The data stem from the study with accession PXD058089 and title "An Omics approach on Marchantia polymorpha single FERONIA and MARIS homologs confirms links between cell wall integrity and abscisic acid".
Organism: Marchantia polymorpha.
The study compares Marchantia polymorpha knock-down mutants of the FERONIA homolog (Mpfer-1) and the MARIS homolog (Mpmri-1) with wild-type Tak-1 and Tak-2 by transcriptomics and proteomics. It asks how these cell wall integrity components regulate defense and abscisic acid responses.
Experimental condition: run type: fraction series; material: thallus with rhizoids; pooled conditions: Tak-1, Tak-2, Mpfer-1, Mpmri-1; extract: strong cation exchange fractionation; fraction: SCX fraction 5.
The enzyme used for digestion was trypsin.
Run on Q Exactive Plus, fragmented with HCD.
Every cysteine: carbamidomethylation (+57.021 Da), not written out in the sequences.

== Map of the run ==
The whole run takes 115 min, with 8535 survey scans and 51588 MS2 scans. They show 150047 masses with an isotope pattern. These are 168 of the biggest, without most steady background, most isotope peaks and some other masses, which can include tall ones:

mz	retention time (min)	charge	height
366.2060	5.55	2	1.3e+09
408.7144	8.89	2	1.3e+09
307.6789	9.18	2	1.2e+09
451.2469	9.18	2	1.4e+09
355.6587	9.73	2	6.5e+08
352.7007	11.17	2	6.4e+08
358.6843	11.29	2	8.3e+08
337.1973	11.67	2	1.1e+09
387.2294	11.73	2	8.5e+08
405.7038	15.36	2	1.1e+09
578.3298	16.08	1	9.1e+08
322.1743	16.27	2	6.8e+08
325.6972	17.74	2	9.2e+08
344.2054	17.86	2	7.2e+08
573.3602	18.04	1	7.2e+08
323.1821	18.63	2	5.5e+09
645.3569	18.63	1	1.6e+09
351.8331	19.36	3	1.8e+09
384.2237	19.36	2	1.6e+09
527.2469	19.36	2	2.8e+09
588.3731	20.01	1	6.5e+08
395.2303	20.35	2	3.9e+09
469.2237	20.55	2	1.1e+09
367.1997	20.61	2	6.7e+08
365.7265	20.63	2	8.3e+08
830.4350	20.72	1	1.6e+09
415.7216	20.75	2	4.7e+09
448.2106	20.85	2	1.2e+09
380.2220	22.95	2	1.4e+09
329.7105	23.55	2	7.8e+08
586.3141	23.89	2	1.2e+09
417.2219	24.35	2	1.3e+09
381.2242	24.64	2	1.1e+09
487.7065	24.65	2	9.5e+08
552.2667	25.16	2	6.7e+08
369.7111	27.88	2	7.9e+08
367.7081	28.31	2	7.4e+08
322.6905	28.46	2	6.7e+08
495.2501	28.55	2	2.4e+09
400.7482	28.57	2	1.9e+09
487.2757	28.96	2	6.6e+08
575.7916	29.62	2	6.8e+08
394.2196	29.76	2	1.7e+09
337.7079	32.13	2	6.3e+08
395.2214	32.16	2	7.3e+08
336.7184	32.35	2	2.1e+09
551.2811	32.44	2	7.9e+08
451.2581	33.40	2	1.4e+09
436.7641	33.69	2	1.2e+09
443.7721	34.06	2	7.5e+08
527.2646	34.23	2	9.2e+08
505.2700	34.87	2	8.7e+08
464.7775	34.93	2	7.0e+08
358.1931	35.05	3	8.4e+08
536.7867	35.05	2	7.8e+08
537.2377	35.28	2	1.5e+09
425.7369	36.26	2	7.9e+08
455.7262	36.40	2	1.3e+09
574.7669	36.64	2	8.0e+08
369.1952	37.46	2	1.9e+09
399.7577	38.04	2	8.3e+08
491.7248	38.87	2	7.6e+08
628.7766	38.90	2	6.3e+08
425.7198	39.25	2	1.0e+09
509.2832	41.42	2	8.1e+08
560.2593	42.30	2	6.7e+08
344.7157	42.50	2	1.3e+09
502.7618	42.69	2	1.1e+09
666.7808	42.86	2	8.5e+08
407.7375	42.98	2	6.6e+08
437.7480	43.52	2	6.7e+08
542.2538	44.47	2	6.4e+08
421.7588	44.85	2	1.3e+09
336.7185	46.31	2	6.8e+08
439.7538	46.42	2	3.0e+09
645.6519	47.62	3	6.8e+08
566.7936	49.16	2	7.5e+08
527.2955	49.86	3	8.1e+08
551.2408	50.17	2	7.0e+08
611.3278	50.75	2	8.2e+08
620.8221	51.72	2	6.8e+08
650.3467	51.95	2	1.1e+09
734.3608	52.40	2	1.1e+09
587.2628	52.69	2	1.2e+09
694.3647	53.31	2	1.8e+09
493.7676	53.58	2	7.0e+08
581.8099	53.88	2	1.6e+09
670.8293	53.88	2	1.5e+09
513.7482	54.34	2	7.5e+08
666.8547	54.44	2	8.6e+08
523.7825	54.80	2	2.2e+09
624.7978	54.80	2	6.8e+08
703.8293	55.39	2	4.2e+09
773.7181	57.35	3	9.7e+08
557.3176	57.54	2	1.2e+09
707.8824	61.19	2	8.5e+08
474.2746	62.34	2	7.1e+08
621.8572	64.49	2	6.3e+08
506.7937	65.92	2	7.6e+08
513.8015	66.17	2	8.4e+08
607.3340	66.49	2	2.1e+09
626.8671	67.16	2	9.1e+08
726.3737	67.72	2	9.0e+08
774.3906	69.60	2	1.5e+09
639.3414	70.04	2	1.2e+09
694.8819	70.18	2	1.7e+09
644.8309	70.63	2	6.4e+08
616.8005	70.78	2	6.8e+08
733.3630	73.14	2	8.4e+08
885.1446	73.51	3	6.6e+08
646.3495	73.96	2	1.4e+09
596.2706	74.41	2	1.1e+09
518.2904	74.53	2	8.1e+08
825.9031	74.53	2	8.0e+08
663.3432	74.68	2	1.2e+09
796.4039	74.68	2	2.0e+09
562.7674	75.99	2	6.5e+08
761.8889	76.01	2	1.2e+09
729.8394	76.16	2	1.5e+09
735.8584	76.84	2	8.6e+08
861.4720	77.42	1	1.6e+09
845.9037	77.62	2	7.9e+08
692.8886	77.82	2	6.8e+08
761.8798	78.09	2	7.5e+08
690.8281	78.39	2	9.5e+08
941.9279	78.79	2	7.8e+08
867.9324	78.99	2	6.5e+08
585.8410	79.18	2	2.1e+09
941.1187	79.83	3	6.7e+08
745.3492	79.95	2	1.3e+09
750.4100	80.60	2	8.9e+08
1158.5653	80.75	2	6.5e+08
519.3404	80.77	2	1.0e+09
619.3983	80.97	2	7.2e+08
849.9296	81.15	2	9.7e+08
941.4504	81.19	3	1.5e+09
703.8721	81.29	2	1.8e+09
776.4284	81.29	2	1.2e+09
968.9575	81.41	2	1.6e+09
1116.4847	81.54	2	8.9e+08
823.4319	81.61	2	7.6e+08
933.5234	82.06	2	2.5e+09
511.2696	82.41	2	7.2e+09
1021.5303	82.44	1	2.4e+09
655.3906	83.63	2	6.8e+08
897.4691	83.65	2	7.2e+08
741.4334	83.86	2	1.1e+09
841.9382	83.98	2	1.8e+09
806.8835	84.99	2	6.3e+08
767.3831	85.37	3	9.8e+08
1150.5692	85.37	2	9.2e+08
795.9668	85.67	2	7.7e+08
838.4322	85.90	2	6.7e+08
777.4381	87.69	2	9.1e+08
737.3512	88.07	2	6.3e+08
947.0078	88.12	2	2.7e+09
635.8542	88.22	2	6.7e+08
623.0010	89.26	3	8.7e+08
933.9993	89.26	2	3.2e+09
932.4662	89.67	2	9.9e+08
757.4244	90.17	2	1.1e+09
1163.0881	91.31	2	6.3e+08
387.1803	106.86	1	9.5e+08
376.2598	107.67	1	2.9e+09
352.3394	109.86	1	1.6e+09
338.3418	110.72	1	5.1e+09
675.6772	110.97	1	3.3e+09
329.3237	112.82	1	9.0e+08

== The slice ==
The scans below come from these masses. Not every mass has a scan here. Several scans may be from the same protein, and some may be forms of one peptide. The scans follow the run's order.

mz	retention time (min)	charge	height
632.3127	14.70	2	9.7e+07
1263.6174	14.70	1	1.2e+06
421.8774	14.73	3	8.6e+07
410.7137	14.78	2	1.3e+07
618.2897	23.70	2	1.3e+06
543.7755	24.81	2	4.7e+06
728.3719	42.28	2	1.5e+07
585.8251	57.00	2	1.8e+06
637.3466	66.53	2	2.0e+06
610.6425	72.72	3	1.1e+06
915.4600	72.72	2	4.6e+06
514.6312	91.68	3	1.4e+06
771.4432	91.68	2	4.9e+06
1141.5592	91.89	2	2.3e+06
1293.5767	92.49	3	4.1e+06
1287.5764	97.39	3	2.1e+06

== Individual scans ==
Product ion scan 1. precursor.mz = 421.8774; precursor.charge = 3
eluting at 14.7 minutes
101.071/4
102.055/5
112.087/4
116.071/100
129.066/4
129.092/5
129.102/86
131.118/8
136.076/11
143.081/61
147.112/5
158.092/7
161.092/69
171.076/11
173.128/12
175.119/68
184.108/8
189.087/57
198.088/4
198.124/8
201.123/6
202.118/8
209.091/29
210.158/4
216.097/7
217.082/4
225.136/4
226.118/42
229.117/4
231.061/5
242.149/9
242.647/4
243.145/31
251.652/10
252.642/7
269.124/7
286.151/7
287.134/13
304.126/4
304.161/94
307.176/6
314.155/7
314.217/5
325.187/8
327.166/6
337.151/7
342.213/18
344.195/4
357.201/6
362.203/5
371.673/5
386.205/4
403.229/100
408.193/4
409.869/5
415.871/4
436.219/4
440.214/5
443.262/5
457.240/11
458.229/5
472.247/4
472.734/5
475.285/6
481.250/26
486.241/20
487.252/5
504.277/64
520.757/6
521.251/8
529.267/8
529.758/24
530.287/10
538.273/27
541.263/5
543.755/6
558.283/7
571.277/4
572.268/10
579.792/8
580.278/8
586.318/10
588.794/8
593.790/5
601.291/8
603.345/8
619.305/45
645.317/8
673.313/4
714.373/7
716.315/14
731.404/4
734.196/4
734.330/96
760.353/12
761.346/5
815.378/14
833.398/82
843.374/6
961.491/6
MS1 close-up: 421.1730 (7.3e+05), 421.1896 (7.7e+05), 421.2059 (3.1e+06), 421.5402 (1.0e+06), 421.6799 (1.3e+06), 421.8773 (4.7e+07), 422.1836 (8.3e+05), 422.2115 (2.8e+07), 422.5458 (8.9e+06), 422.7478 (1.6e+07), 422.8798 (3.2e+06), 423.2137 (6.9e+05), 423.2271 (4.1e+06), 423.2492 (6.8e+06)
Shortlist:
  STNKVDDTVER, probability 0.99
Source protein: 6-phosphogluconate dehydrogenase, decarboxylating (Mp_6g16320, A0AAF6BSN3)
Fragment annotation: 102.055 [imm. E], 112.087 [imm. R-NH3], 158.092 [y1-NH3], 161.092 [a2], 171.076 [b2-H2O], 173.128 [TV-CO internal], 175.119 [y1], 189.087 [b2], 198.088 [TN-H2O internal], 201.123 [TV internal], 202.118 [y3²⁺], 216.097 [TN internal], 217.082 [DT internal], 229.117 [VE internal], 231.061 [DD internal], 243.145 [NK internal], 252.642 [y4²⁺], 286.151 [y2-H2O], 287.134 [y2-NH3], 304.161 [y2], 314.155 [b6-H2O²⁺], 342.213 [NKV internal], 344.195 [TNK internal], 371.673 [b7-H2O²⁺], 386.205 [y3-NH3], 403.229 [y3], 408.193 [y7-H2O²⁺], 415.871 [prec-H2O³⁺], 443.262 [TNKV internal], 457.240 [NKVD internal], 472.247 [y8-H2O²⁺], 472.734 [y8-NH3²⁺], 481.250 [y8²⁺], 487.252 [y4-NH3], 504.277 [y4], 529.267 [y9-H2O²⁺], 529.758 [y9-NH3²⁺], 530.287 [b5], 538.273 [y9²⁺], 579.792 [y10-H2O²⁺], 580.278 [y10-NH3²⁺], 588.794 [y10²⁺], 601.291 [y5-H2O], 619.305 [y5], 645.317 [b6], 716.315 [y6-H2O], 734.330 [y6], 760.353 [b7], 833.398 [y7], 961.491 [y8]

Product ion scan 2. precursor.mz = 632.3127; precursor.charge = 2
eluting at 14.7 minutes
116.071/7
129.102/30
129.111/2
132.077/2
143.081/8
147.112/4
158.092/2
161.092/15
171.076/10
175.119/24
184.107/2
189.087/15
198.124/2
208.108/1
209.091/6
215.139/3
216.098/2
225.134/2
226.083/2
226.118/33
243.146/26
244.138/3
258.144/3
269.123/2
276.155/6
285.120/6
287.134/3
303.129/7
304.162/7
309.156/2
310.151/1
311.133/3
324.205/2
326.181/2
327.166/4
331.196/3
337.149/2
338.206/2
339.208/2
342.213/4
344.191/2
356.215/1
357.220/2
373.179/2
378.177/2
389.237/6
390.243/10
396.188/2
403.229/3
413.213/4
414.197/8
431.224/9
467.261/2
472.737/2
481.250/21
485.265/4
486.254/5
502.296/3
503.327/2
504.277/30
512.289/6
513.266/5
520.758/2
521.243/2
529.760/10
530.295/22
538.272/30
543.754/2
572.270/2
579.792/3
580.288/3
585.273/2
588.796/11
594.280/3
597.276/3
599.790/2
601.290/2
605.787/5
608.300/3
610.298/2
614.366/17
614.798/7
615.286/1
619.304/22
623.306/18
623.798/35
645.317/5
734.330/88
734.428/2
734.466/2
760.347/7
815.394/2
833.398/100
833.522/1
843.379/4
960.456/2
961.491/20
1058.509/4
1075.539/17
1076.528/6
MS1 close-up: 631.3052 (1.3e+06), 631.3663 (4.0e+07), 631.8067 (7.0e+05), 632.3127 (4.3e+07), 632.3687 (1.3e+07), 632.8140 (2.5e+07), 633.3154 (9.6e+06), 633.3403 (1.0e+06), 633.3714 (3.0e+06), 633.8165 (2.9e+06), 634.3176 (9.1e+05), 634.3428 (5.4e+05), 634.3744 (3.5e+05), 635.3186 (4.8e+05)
Same neutral mass as scan 1, at another charge and at about the same time. Recurring here: scan 1's y4, y5, y6, y7, y8, y8²⁺, y9²⁺ and y10²⁺.
Shortlist:
  STNKVDDTVER, probability 0.99
Source protein: 6-phosphogluconate dehydrogenase, decarboxylating (Mp_6g16320, A0AAF6BSN3)
Fragment annotation: 158.092 [y1-NH3], 161.092 [a2], 171.076 [b2-H2O], 175.119 [y1], 189.087 [b2], 216.098 [TN internal], 243.146 [NK internal], 285.120 [b3-H2O], 287.134 [y2-NH3], 303.129 [b3], 304.162 [y2], 326.181 [TNK-H2O internal], 342.213 [NKV internal], 344.191 [TNK internal], 403.229 [y3], 413.213 [b4-H2O], 414.197 [b4-NH3], 431.224 [b4], 472.737 [y8-NH3²⁺], 481.250 [y8²⁺], 502.296 [a5], 504.277 [y4], 513.266 [b5-NH3], 529.760 [y9-NH3²⁺], 530.295 [b5], 538.272 [y9²⁺], 579.792 [y10-H2O²⁺], 580.288 [y10-NH3²⁺], 588.796 [y10²⁺], 601.290 [y5-H2O], 619.304 [y5], 623.306 [prec-H2O²⁺], 623.798 [prec-NH3²⁺], 645.317 [b6], 734.330 [y6], 760.347 [b7], 815.394 [y7-H2O], 833.398 [y7], 843.379 [b8-H2O], 960.456 [b9], 961.491 [y8], 1058.509 [y9-NH3], 1075.539 [y9]

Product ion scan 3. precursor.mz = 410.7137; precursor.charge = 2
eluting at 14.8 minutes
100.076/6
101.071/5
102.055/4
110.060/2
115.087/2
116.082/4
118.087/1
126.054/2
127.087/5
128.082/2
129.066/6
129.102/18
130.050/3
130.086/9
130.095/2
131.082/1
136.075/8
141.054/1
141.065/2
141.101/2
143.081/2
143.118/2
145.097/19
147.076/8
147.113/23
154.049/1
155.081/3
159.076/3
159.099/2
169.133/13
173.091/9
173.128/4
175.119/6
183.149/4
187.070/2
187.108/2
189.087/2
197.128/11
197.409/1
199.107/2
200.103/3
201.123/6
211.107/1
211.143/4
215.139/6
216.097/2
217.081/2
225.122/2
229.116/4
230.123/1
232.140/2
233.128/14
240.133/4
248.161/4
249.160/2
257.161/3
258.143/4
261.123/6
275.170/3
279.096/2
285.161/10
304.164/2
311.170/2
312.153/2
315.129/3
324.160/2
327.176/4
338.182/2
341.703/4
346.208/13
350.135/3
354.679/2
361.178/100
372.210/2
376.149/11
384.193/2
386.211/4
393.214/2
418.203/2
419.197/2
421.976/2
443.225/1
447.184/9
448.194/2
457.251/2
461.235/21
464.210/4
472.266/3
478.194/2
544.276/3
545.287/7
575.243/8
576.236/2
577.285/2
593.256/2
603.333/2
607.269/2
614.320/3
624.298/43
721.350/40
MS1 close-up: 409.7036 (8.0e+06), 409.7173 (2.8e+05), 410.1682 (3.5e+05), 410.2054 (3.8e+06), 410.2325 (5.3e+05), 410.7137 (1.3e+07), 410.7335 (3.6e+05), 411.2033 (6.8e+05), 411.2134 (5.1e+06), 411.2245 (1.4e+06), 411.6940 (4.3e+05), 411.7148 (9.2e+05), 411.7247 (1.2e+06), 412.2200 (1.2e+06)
Shortlist:
  VPYDAQK, probability 0.99
Source protein: HotDog ACOT-type domain-containing protein (AXG93_2294s1070, A0A176WGX6)
Fragment annotation: 101.071 [imm. Q], 129.102 [y1-H2O], 130.086 [y1-NH3], 136.075 [imm. Y], 147.113 [y1], 159.076 [DA-CO internal], 169.133 [a2], 187.070 [DA internal], 197.128 [b2], 200.103 [AQ internal], 233.128 [PY-CO internal], 257.161 [y2-H2O], 258.143 [y2-NH3], 261.123 [PY internal], 275.170 [y2], 279.096 [YD internal], 315.129 [DAQ internal], 346.208 [y3], 350.135 [YDA internal], 361.178 [y6²⁺], 376.149 [PYD internal], 443.225 [y4-H2O], 447.184 [PYDA internal], 461.235 [y4], 478.194 [YDAQ internal], 575.243 [PYDAQ internal], 607.269 [y5-NH3], 624.298 [y5], 721.350 [y6]

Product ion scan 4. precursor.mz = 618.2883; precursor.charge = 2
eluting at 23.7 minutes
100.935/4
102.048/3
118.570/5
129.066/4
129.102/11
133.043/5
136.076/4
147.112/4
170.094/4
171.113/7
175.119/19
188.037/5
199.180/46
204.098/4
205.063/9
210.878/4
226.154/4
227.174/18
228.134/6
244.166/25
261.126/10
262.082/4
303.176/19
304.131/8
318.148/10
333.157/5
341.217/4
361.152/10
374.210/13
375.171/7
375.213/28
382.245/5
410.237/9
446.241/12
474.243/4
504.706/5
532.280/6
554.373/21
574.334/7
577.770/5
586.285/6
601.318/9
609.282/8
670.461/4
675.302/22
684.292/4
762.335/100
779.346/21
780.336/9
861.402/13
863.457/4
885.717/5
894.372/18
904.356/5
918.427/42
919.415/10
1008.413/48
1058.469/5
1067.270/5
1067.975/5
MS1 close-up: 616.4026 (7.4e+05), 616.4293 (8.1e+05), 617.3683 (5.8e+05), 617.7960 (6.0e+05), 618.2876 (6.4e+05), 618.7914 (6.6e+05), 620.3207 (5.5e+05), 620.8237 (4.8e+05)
Shortlist:
  LGM(+15.99)GVSGGEEGAR, probability 0.99
Source protein: 6-phosphogluconate dehydrogenase, decarboxylating (Mp_6g16320, A0AAF6BSN3)
Fragment annotation: 171.113 [b2], 175.119 [y1], 303.176 [y3], 304.131 [M(+15.99)GV internal], 318.148 [b3], 361.152 [GM(+15.99)GV internal], 375.171 [b4], 410.237 [b5-CH4SO], 446.241 [a5], 474.243 [b5], 586.285 [prec-CH4SO²⁺], 609.282 [prec-H2O²⁺], 762.335 [y8], 861.402 [y9], 918.427 [y10]

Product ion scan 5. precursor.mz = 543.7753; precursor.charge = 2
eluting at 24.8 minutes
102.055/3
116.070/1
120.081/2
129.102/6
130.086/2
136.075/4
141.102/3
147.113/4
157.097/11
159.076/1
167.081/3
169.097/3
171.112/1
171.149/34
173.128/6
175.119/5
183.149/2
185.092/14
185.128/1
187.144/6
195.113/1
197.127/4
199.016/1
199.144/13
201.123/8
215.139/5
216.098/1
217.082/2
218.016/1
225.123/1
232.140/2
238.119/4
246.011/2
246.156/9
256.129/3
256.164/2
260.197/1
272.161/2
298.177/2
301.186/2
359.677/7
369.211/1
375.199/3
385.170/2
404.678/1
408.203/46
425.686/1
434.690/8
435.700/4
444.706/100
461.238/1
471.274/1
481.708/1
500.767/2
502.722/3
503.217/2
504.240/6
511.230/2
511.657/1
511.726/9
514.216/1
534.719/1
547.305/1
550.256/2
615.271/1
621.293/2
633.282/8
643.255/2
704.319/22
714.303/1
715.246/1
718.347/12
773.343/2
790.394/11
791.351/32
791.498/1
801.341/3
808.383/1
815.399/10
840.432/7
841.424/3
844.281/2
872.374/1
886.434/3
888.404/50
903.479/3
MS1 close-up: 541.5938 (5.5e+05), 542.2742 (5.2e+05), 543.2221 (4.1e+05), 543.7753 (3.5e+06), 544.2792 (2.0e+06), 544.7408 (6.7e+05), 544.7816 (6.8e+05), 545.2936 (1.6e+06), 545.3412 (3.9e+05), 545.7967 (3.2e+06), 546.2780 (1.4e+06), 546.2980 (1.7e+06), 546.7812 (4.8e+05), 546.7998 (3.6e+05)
Shortlist:
  VVPSAEEEAR, probability 0.99
Source protein: HotDog ACOT-type domain-containing protein (AXG93_2294s1070, A0A176WGX6)
Fragment annotation: 102.055 [imm. E], 157.097 [PS-CO internal], 159.076 [SA internal], 167.081 [PS-H2O internal], 171.149 [a2], 175.119 [y1], 185.092 [PS internal], 197.127 [VP internal], 199.144 [b2], 238.119 [PSA-H2O internal], 246.156 [y2], 256.129 [PSA internal], 375.199 [y3], 385.170 [PSAE internal], 435.700 [y8-H2O²⁺], 444.706 [y8²⁺], 504.240 [y4], 514.216 [PSAEE internal], 615.271 [y5-H2O], 633.282 [y5], 643.255 [PSAEEE internal], 704.319 [y6], 773.343 [y7-H2O], 791.351 [y7], 888.404 [y8]

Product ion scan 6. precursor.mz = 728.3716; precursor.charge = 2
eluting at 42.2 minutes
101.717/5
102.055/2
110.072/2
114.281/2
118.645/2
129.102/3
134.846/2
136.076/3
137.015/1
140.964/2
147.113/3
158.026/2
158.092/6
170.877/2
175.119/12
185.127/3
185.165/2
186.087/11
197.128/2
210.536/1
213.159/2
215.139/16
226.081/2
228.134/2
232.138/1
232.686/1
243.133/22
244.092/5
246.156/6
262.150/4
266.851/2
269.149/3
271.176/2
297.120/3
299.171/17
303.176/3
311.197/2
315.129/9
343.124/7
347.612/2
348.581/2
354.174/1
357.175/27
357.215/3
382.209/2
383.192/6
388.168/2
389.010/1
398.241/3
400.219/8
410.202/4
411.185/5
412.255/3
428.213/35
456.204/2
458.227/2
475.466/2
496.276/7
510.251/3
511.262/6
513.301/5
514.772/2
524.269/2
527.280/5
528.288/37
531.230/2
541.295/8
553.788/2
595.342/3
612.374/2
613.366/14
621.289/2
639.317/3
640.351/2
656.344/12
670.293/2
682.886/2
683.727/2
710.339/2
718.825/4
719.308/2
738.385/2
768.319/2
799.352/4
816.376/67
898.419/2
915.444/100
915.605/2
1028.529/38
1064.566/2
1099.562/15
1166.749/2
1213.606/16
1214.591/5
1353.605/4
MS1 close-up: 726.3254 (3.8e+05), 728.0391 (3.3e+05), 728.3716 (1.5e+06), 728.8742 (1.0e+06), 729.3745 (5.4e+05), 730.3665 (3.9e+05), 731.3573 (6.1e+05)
Shortlist:
  LENAIVCQPQQR, probability 0.99
Source protein: HotDog ACOT-type domain-containing protein (AXG93_2294s1070, A0A176WGX6)
Fragment annotation: 102.055 [imm. E], 158.092 [y1-NH3], 175.119 [y1], 185.127 [AI internal], 185.165 [IV-CO internal], 186.087 [NA internal], 213.159 [IV internal], 215.139 [a2], 226.081 [EN-H2O internal], 243.133 [b2], 244.092 [EN internal], 297.120 [ENA-H2O internal], 299.171 [NAI internal], 303.176 [y2], 315.129 [ENA internal], 354.174 [QPQ internal], 357.175 [b3], 398.241 [NAIV internal], 400.219 [a4], 410.202 [b4-H2O], 411.185 [b4-NH3], 428.213 [b4], 458.227 [y7²⁺], 511.262 [y4-NH3], 513.301 [a5], 514.772 [y8²⁺], 524.269 [b5-NH3], 528.288 [y4], 541.295 [b5], 639.317 [y5-NH3], 656.344 [y5], 799.352 [y6-NH3], 816.376 [y6], 898.419 [y7-NH3], 915.444 [y7], 1028.529 [y8], 1099.562 [y9], 1213.606 [y10]

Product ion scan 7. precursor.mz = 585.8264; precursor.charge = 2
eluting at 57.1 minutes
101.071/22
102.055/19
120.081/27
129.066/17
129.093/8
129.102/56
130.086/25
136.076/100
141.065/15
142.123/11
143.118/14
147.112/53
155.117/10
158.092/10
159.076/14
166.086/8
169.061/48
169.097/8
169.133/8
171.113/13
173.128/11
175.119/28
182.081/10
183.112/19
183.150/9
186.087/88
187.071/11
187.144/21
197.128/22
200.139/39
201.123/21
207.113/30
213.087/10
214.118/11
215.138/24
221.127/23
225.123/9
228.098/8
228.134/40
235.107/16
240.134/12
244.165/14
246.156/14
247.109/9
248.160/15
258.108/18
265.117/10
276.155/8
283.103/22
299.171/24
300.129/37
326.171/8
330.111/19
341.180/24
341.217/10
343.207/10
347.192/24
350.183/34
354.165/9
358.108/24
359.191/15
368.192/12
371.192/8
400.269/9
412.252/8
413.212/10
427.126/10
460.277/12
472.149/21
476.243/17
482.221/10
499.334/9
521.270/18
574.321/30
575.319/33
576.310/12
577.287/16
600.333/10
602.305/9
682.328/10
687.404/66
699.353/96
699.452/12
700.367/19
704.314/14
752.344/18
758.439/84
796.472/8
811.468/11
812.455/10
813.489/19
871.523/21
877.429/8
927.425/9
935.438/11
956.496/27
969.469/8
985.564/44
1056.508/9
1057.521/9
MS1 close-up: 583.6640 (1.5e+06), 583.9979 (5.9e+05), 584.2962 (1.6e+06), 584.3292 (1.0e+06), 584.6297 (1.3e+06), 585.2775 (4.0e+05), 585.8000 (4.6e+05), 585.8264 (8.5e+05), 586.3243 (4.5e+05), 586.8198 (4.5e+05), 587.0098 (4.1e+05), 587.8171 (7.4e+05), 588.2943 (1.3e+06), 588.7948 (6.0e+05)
Shortlist:
  GQNLALNIAEK, probability 0.99
Source protein: 6-phosphogluconate dehydrogenase, decarboxylating (Mp_6g16320, A0AAF6BSN3)
Fragment annotation: 101.071 [imm. Q], 102.055 [imm. E], 129.102 [y1-H2O], 130.086 [y1-NH3], 147.112 [y1], 158.092 [a2], 169.061 [b2-NH3], 186.087 [b2], 276.155 [y2], 283.103 [b3-NH3], 299.171 [NLA internal], 300.129 [b3], 341.217 [LNI internal], 347.192 [y3], 412.252 [NLAL internal], 413.212 [b4], 460.277 [y4], 574.321 [y5], 687.404 [y6], 758.439 [y7], 871.523 [y8], 985.564 [y9]

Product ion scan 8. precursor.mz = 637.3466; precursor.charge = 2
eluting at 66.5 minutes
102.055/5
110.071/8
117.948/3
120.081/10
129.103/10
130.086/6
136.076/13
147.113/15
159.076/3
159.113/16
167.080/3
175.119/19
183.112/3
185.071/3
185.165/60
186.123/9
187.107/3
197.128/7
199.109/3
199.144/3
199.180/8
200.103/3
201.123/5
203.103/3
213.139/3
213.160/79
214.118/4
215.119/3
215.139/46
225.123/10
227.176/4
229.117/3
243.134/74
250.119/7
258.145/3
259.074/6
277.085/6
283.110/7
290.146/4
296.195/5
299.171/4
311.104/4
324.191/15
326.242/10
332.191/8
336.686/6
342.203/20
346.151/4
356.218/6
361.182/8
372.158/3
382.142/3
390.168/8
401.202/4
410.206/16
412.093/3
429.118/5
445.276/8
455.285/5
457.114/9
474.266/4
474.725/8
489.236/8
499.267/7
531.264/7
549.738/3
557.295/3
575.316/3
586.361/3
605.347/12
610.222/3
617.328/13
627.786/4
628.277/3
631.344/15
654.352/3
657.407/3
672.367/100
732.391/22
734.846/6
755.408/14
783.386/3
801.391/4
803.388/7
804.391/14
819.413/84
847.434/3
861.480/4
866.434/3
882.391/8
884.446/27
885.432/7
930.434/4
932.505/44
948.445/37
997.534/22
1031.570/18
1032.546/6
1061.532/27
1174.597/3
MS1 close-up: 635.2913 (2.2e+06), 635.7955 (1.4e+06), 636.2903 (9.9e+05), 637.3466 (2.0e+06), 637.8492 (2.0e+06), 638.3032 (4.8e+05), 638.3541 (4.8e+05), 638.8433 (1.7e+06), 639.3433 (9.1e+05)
Shortlist:
  VLIEM(+15.99)PTLADR, probability 0.99
Source protein: HotDog ACOT-type domain-containing protein (AXG93_2294s1070, A0A176WGX6)
Fragment annotation: 102.055 [imm. E], 175.119 [y1], 185.165 [a2], 197.128 [TL-H2O internal], 199.109 [PT internal], 199.180 [LI-CO internal], 213.160 [b2], 215.139 [TL internal], 225.123 [IE-H2O internal], 227.176 [LI internal], 243.134 [IE internal], 259.074 [EM(+15.99)-H2O internal], 277.085 [EM(+15.99) internal], 290.146 [y2], 326.242 [b3], 336.686 [y6²⁺], 356.218 [LIE internal], 361.182 [y3], 372.158 [IEM(+15.99)-H2O internal], 390.168 [IEM(+15.99) internal], 401.202 [y7-H2O²⁺], 410.206 [y7²⁺], 455.285 [b4], 474.266 [y4], 474.725 [y8²⁺], 499.267 [y9-CH4SO²⁺], 531.264 [y9²⁺], 575.316 [y5], 605.347 [prec-CH4SO²⁺], 654.352 [y6-H2O], 672.367 [y6], 755.408 [y7-CH4SO], 801.391 [y7-H2O], 884.446 [y8-CH4SO], 930.434 [y8-H2O], 948.445 [y8], 997.534 [y9-CH4SO], 1061.532 [y9], 1174.597 [y10]

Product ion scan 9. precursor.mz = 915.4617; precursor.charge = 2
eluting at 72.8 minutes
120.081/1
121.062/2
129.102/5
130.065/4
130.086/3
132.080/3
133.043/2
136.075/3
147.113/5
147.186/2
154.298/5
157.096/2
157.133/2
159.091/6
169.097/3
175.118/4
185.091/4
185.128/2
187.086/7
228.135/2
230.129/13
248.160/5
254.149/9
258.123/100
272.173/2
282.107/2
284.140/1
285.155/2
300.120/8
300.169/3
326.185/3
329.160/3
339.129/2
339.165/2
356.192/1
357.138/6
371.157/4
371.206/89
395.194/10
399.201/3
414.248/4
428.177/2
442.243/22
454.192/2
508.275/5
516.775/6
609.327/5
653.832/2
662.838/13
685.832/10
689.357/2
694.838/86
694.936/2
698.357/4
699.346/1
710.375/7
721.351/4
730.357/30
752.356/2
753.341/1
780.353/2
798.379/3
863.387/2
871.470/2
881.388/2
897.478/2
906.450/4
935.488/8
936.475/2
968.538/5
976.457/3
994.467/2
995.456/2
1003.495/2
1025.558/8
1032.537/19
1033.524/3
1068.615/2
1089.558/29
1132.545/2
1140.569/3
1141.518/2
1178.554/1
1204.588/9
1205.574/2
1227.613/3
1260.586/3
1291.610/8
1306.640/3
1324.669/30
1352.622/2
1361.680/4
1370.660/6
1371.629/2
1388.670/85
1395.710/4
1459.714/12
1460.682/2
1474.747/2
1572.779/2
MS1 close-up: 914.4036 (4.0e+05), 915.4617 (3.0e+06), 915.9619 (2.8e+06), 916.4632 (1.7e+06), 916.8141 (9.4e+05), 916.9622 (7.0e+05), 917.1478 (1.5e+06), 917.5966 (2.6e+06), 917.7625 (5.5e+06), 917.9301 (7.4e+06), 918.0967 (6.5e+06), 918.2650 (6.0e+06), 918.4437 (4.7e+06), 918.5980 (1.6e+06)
Shortlist:
  AWLAPSDGPPQTTIM(+15.99)TK, probability 0.99
Source protein: HotDog ACOT-type domain-containing protein (AXG93_2294s1070, A0A176WGX6)
Fragment annotation: 129.102 [y1-H2O], 130.086 [y1-NH3], 147.113 [y1], 157.096 [PS-CO internal], 157.133 [LA-CO internal], 159.091 [imm. W], 169.097 [AP internal], 185.091 [PS internal], 185.128 [LA internal], 230.129 [a2], 248.160 [y2], 258.123 [b2], 272.173 [WL-CO internal], 282.107 [PSD-H2O internal], 300.120 [PSD internal], 300.169 [WL internal], 357.138 [PSDG internal], 371.157 [APSD internal], 371.206 [b3], 395.194 [y3], 414.248 [a4], 442.243 [b4], 454.192 [PSDGP internal], 508.275 [y4], 516.775 [y9²⁺], 609.327 [y5], 662.838 [y13-CH4SO²⁺], 685.832 [y13-H2O²⁺], 694.838 [y13²⁺], 698.357 [y14-CH4SO²⁺], 710.375 [y6], 721.351 [y14-H2O²⁺], 730.357 [y14²⁺], 798.379 [b8], 906.450 [prec-H2O²⁺], 935.488 [y8], 968.538 [y9-CH4SO], 1025.558 [y10-CH4SO], 1032.537 [y9], 1089.558 [y10], 1204.588 [y11], 1227.613 [y12-CH4SO], 1291.610 [y12], 1324.669 [y13-CH4SO], 1370.660 [y13-H2O], 1388.670 [y13], 1395.710 [y14-CH4SO], 1459.714 [y14], 1572.779 [y15]

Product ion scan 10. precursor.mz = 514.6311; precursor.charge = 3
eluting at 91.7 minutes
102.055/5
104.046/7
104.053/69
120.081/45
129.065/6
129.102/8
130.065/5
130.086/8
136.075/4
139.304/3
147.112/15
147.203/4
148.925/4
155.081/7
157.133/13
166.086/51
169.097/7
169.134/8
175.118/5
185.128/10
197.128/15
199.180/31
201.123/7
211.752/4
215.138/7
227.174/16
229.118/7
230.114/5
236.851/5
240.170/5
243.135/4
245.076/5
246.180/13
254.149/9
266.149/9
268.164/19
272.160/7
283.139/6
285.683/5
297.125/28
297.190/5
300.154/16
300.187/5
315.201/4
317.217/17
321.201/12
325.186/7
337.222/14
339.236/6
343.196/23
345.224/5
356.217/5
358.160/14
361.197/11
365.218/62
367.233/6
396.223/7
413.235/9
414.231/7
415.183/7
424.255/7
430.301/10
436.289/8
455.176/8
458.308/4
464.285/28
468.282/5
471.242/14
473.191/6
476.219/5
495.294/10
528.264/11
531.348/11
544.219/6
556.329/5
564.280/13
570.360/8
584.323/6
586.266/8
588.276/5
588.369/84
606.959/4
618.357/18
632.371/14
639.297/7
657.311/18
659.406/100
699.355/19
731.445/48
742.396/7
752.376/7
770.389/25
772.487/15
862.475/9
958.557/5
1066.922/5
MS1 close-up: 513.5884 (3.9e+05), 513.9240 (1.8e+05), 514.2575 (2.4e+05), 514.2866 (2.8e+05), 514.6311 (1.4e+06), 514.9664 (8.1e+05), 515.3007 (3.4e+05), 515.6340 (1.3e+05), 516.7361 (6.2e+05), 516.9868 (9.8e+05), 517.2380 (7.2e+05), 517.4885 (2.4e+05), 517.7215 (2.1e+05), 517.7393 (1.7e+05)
Shortlist:
  LLEDLDALAGTIAVK, probability 0.99
Source protein: HotDog ACOT-type domain-containing protein (AXG93_2294s1070, A0A176WGX6)
Fragment annotation: 102.055 [imm. E], 129.102 [y1-H2O], 130.086 [y1-NH3], 147.112 [y1], 199.180 [a2], 227.174 [b2], 230.114 [AGT internal], 246.180 [y2], 254.149 [GTI-H2O internal], 272.160 [GTI internal], 285.683 [y6-H2O²⁺], 300.154 [LDA internal], 300.187 [y3-NH3], 317.217 [y3], 321.201 [y7-H2O²⁺], 343.196 [LAGT internal], 356.217 [b3], 358.160 [LED internal], 396.223 [y12³⁺], 413.235 [LDAL internal], 415.183 [DLDA internal], 430.301 [y4], 471.242 [b4], 531.348 [y5], 556.329 [a5], 570.360 [y6-H2O], 584.323 [b5], 588.369 [y6], 659.406 [y7], 699.355 [b6], 742.396 [a7], 752.376 [b7-H2O], 770.389 [b7], 772.487 [y8], 958.557 [y10]

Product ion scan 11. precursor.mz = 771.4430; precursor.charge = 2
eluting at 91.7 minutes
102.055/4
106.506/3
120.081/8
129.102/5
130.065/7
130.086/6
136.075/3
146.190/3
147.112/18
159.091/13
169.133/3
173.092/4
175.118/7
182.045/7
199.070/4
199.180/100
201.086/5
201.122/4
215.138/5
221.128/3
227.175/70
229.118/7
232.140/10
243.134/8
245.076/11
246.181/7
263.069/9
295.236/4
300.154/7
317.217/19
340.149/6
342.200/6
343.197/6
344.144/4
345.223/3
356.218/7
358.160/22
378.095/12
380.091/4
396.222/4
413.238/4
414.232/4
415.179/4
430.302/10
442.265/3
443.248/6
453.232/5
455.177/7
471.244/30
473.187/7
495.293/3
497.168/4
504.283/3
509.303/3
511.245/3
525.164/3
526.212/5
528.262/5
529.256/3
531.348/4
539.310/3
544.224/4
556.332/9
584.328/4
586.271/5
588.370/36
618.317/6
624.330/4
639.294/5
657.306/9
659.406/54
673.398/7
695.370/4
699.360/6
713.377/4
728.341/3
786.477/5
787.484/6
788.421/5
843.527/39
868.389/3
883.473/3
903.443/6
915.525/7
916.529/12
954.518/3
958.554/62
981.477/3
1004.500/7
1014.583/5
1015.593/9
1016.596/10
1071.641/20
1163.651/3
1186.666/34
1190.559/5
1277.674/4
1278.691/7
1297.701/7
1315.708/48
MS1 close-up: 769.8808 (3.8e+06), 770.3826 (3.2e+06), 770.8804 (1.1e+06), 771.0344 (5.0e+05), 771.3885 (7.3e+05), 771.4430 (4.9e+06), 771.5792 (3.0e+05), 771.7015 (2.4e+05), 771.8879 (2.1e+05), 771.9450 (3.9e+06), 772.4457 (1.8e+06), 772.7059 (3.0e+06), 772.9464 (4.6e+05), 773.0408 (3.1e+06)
Same neutral mass as scan 10, at another charge and at about the same time. Shared peaks include that scan's y1, y2, y3, y4, y5, y6, y7 and y10.
Shortlist:
  LLEDLDALAGTIAVK, probability 0.99
Source protein: HotDog ACOT-type domain-containing protein (AXG93_2294s1070, A0A176WGX6)
Fragment annotation: 102.055 [imm. E], 129.102 [y1-H2O], 130.086 [y1-NH3], 147.112 [y1], 199.180 [a2], 201.122 [DL-CO internal], 215.138 [TI internal], 227.175 [b2], 229.118 [DL internal], 243.134 [LE internal], 245.076 [ED internal], 246.181 [y2], 300.154 [LDA internal], 317.217 [y3], 340.149 [LED-H2O internal], 343.197 [LAGT internal], 344.144 [DLD internal], 356.218 [b3], 358.160 [LED internal], 413.238 [LDAL internal], 415.179 [DLDA internal], 430.302 [y4], 443.248 [a4], 453.232 [b4-H2O], 471.244 [b4], 473.187 [EDLD internal], 531.348 [y5], 556.332 [a5], 584.328 [b5], 588.370 [y6], 659.406 [y7], 699.360 [b6], 843.527 [y9], 883.473 [b8], 954.518 [b9], 958.554 [y10], 1071.641 [y11], 1186.666 [y12], 1278.691 [b13-H2O], 1297.701 [y13-H2O], 1315.708 [y13]
Likely co-fragmented peptide: DM(+15.99)DFVELSQLIGR [z=2] - 175.118 [y1], 232.140 [y2], 263.069 [b2], 345.223 [y3], 378.095 [b3], 525.164 [b4], 673.398 [y6], 786.477 [y7], 915.525 [y8]

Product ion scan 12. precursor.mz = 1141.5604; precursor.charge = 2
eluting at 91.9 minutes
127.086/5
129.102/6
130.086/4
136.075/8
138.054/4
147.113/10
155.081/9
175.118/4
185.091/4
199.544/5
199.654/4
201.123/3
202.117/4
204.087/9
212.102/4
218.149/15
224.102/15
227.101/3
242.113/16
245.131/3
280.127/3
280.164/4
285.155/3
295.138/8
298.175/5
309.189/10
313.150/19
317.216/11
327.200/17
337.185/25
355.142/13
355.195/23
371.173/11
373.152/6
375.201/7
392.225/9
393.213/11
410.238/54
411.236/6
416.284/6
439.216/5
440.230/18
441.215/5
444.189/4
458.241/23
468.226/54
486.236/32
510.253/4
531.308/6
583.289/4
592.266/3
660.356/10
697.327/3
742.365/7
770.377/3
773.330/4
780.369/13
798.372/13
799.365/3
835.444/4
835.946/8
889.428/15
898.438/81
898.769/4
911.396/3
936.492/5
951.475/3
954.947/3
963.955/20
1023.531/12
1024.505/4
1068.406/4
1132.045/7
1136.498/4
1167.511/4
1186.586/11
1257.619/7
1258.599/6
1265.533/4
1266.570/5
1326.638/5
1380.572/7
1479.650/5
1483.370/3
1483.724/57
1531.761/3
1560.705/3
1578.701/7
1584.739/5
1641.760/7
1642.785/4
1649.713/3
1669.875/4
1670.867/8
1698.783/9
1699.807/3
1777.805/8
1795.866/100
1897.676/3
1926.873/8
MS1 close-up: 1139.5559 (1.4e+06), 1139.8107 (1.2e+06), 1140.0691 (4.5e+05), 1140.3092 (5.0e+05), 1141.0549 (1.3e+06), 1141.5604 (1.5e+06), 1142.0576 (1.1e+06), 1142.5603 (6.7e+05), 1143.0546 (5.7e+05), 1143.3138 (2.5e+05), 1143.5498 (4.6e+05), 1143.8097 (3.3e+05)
Shortlist:
  GPSLMPGGTPEAYSYIEDVVAK with an M+1 precursor, probability 0.99
Source protein: 6-phosphogluconate dehydrogenase, decarboxylating (Mp_6g16320, A0AAF6BSN3)
Fragment annotation: 127.086 [a2], 129.102 [y1-H2O], 130.086 [y1-NH3], 136.075 [imm. Y], 147.113 [y1], 155.081 [b2], 185.091 [PS internal], 201.123 [y2-NH3], 212.102 [PGG internal], 218.149 [y2], 224.102 [b3-H2O], 227.101 [PE internal], 242.113 [b3], 245.131 [LM internal], 280.164 [PSL-H2O internal], 298.175 [PSL internal], 313.150 [PGGT internal], 317.216 [y3], 327.200 [a4], 337.185 [b4-H2O], 355.195 [b4], 416.284 [y4], 458.241 [a5], 468.226 [b5-H2O], 486.236 [b5], 531.308 [y5], 583.289 [b6], 660.356 [y6], 697.327 [b8], 742.365 [y13²⁺], 770.377 [a9], 780.369 [b9-H2O], 798.372 [b9], 889.428 [y17-H2O²⁺], 898.438 [y17²⁺], 936.492 [y8], 954.947 [y18-H2O²⁺], 963.955 [y18²⁺], 1023.531 [y9], 1132.045 [prec-H2O²⁺], 1186.586 [y10], 1257.619 [y11], 1483.724 [y13], 1795.866 [y17]

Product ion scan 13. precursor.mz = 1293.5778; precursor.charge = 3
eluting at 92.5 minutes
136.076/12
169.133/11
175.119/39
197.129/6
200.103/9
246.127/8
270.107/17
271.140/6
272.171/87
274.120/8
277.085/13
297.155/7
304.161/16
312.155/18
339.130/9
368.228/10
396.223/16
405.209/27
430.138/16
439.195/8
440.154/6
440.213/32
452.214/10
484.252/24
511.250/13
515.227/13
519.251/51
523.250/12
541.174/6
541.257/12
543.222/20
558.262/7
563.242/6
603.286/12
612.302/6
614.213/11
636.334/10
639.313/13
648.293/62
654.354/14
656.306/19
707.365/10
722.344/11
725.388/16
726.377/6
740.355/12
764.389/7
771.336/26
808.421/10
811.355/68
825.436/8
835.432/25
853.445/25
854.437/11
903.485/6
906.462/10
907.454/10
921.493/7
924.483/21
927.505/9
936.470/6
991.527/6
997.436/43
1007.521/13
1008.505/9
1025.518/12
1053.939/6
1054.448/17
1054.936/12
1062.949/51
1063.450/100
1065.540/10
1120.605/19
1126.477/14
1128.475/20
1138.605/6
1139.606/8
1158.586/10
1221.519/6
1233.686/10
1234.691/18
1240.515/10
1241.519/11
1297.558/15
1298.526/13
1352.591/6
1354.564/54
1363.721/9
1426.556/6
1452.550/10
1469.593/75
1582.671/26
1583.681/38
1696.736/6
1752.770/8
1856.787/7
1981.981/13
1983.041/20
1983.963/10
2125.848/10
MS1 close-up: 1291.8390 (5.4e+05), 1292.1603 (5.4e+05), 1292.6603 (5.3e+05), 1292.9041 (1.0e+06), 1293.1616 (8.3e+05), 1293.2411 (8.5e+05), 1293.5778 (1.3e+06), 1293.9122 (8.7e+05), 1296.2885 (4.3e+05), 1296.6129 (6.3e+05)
Shortlist:
  AGAPVDQTIATLSSYM(+15.99)EPGDCIIDGGNEWYENTER with an M+3 precursor, probability 0.99
Source protein: 6-phosphogluconate dehydrogenase, decarboxylating (Mp_6g16320, A0AAF6BSN3)
Fragment annotation: 136.076 [imm. Y], 169.133 [PV-CO internal], 175.119 [y1], 197.129 [PV internal], 200.103 [b3], 246.127 [CI-CO internal], 270.107 [PGD internal], 274.120 [CI internal], 277.085 [M(+15.99)E internal], 297.155 [b4], 304.161 [y2], 312.155 [PVD internal], 368.228 [a5], 396.223 [b5], 405.209 [y3], 430.138 [PGDC internal], 440.213 [PVDQ internal], 511.250 [b6], 519.251 [y4], 543.222 [PGDCI internal], 639.313 [b7], 648.293 [y5], 656.306 [PGDCII internal], 722.344 [b8-H2O], 740.355 [b8], 811.355 [y6], 835.432 [b9-H2O], 853.445 [b9], 906.462 [b10-H2O], 907.454 [b10-NH3], 924.483 [b10], 997.436 [y7], 1007.521 [b11-H2O], 1008.505 [b11-NH3], 1025.518 [b11], 1053.939 [y18-H2O²⁺], 1054.448 [y18-H2O²⁺+i], 1062.949 [y18²⁺], 1063.450 [y18²⁺+i], 1120.605 [b12-H2O], 1126.477 [y8], 1138.605 [b12], 1139.606 [b12+i], 1240.515 [y9], 1241.519 [y9+i], 1354.564 [y11], 1469.593 [y12], 1582.671 [y13], 1583.681 [y13+i]

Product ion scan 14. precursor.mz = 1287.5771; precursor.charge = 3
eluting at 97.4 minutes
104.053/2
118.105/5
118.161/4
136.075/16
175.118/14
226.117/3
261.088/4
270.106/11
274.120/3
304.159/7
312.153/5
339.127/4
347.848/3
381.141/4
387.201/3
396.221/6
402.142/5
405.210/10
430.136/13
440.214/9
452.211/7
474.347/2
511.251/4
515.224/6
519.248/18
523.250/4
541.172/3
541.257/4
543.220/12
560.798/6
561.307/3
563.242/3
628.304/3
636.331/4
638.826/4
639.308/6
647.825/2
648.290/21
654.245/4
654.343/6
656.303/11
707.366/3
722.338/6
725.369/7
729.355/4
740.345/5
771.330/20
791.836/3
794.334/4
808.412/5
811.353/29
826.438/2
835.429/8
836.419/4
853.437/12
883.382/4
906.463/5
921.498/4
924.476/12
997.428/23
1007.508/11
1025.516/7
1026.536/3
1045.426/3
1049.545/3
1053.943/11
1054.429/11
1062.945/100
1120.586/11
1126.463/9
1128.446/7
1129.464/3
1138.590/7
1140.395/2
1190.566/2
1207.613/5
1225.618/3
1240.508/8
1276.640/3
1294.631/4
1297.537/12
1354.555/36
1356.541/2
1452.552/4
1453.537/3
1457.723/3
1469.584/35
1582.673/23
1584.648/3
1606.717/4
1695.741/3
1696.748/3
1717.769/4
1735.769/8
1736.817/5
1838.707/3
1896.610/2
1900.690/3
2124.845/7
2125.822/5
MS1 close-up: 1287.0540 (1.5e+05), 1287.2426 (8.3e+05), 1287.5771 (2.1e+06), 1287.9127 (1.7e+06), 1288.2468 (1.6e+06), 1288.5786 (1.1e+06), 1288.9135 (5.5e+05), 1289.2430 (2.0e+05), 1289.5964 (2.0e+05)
Shortlist:
  AGAPVDQTIATLSSYMEPGDCIIDGGNEWYENTER with an M+1 precursor, probability 0.99
Source protein: 6-phosphogluconate dehydrogenase, decarboxylating (Mp_6g16320, A0AAF6BSN3)
Fragment annotation: 104.053 [imm. M], 136.075 [imm. Y], 175.118 [y1], 226.117 [GAP internal], 261.088 [ME internal], 270.106 [PGD internal], 274.120 [CI internal], 304.159 [y2], 312.153 [PVD internal], 387.201 [y3-H2O], 396.221 [b5], 405.210 [y3], 430.136 [PGDC internal], 440.214 [PVDQ internal], 511.251 [b6], 519.248 [y4], 541.257 [PVDQT internal], 543.220 [PGDCI internal], 639.308 [b7], 648.290 [y5], 654.343 [PVDQTI internal], 656.303 [PGDCII internal], 722.338 [b8-H2O], 740.345 [b8], 791.836 [y13²⁺], 794.334 [y6-NH3], 811.353 [y6], 835.429 [b9-H2O], 836.419 [b9-NH3], 853.437 [b9], 906.463 [b10-H2O], 924.476 [b10], 997.428 [y7], 1007.508 [b11-H2O], 1025.516 [b11], 1053.943 [y18-H2O²⁺], 1054.429 [y18-NH3²⁺], 1062.945 [y18²⁺], 1120.586 [b12-H2O], 1126.463 [y8], 1138.590 [b12], 1207.613 [b13-H2O], 1225.618 [b13], 1240.508 [y9], 1297.537 [y10], 1354.555 [y11], 1452.552 [y12-NH3], 1457.723 [b15-H2O], 1469.584 [y12], 1582.673 [y13], 1695.741 [y14], 1696.748 [y14+i]

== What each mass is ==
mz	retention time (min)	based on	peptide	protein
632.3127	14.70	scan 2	STNKVDDTVER	6-phosphogluconate dehydrogenase, decarboxylating (A0AAF6BSN3)
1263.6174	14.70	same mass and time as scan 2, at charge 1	STNKVDDTVER	6-phosphogluconate dehydrogenase, decarboxylating (A0AAF6BSN3)
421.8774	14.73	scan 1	STNKVDDTVER	6-phosphogluconate dehydrogenase, decarboxylating (A0AAF6BSN3)
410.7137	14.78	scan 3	VPYDAQK	HotDog ACOT-type domain-containing protein (A0A176WGX6)
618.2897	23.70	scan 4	LGM(+15.99)GVSGGEEGAR	6-phosphogluconate dehydrogenase, decarboxylating (A0AAF6BSN3)
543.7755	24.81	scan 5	VVPSAEEEAR	HotDog ACOT-type domain-containing protein (A0A176WGX6)
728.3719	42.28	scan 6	LENAIVCQPQQR	HotDog ACOT-type domain-containing protein (A0A176WGX6)
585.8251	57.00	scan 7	GQNLALNIAEK	6-phosphogluconate dehydrogenase, decarboxylating (A0AAF6BSN3)
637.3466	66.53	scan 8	VLIEM(+15.99)PTLADR	HotDog ACOT-type domain-containing protein (A0A176WGX6)
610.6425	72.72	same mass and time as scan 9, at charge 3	AWLAPSDGPPQTTIM(+15.99)TK	HotDog ACOT-type domain-containing protein (A0A176WGX6)
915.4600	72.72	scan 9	AWLAPSDGPPQTTIM(+15.99)TK	HotDog ACOT-type domain-containing protein (A0A176WGX6)
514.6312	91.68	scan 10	LLEDLDALAGTIAVK	HotDog ACOT-type domain-containing protein (A0A176WGX6)
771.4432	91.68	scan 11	LLEDLDALAGTIAVK	HotDog ACOT-type domain-containing protein (A0A176WGX6)
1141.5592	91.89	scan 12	GPSLMPGGTPEAYSYIEDVVAK with an M+1 precursor	6-phosphogluconate dehydrogenase, decarboxylating (A0AAF6BSN3)
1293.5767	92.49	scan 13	AGAPVDQTIATLSSYM(+15.99)EPGDCIIDGGNEWYENTER with an M+3 precursor	6-phosphogluconate dehydrogenase, decarboxylating (A0AAF6BSN3)
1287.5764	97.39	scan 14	AGAPVDQTIATLSSYMEPGDCIIDGGNEWYENTER with an M+1 precursor	6-phosphogluconate dehydrogenase, decarboxylating (A0AAF6BSN3)

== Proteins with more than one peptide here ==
- Scans 1, 2, 4, 7, 12, 13 and 14: 5 peptides of 6-phosphogluconate dehydrogenase, decarboxylating (Mp_6g16320, A0AAF6BSN3). These scans cover residues 18-28, 38-48, 82-116, 129-141 and 143-164 of its 492 residues.
- Scans 3, 5, 6, 8, 9, 10 and 11: 6 peptides of HotDog ACOT-type domain-containing protein (AXG93_2294s1070, A0A176WGX6). These scans cover residues 143-159, 194-208, 337-343, 353-363, 373-384 and 497-506 of its 533 residues.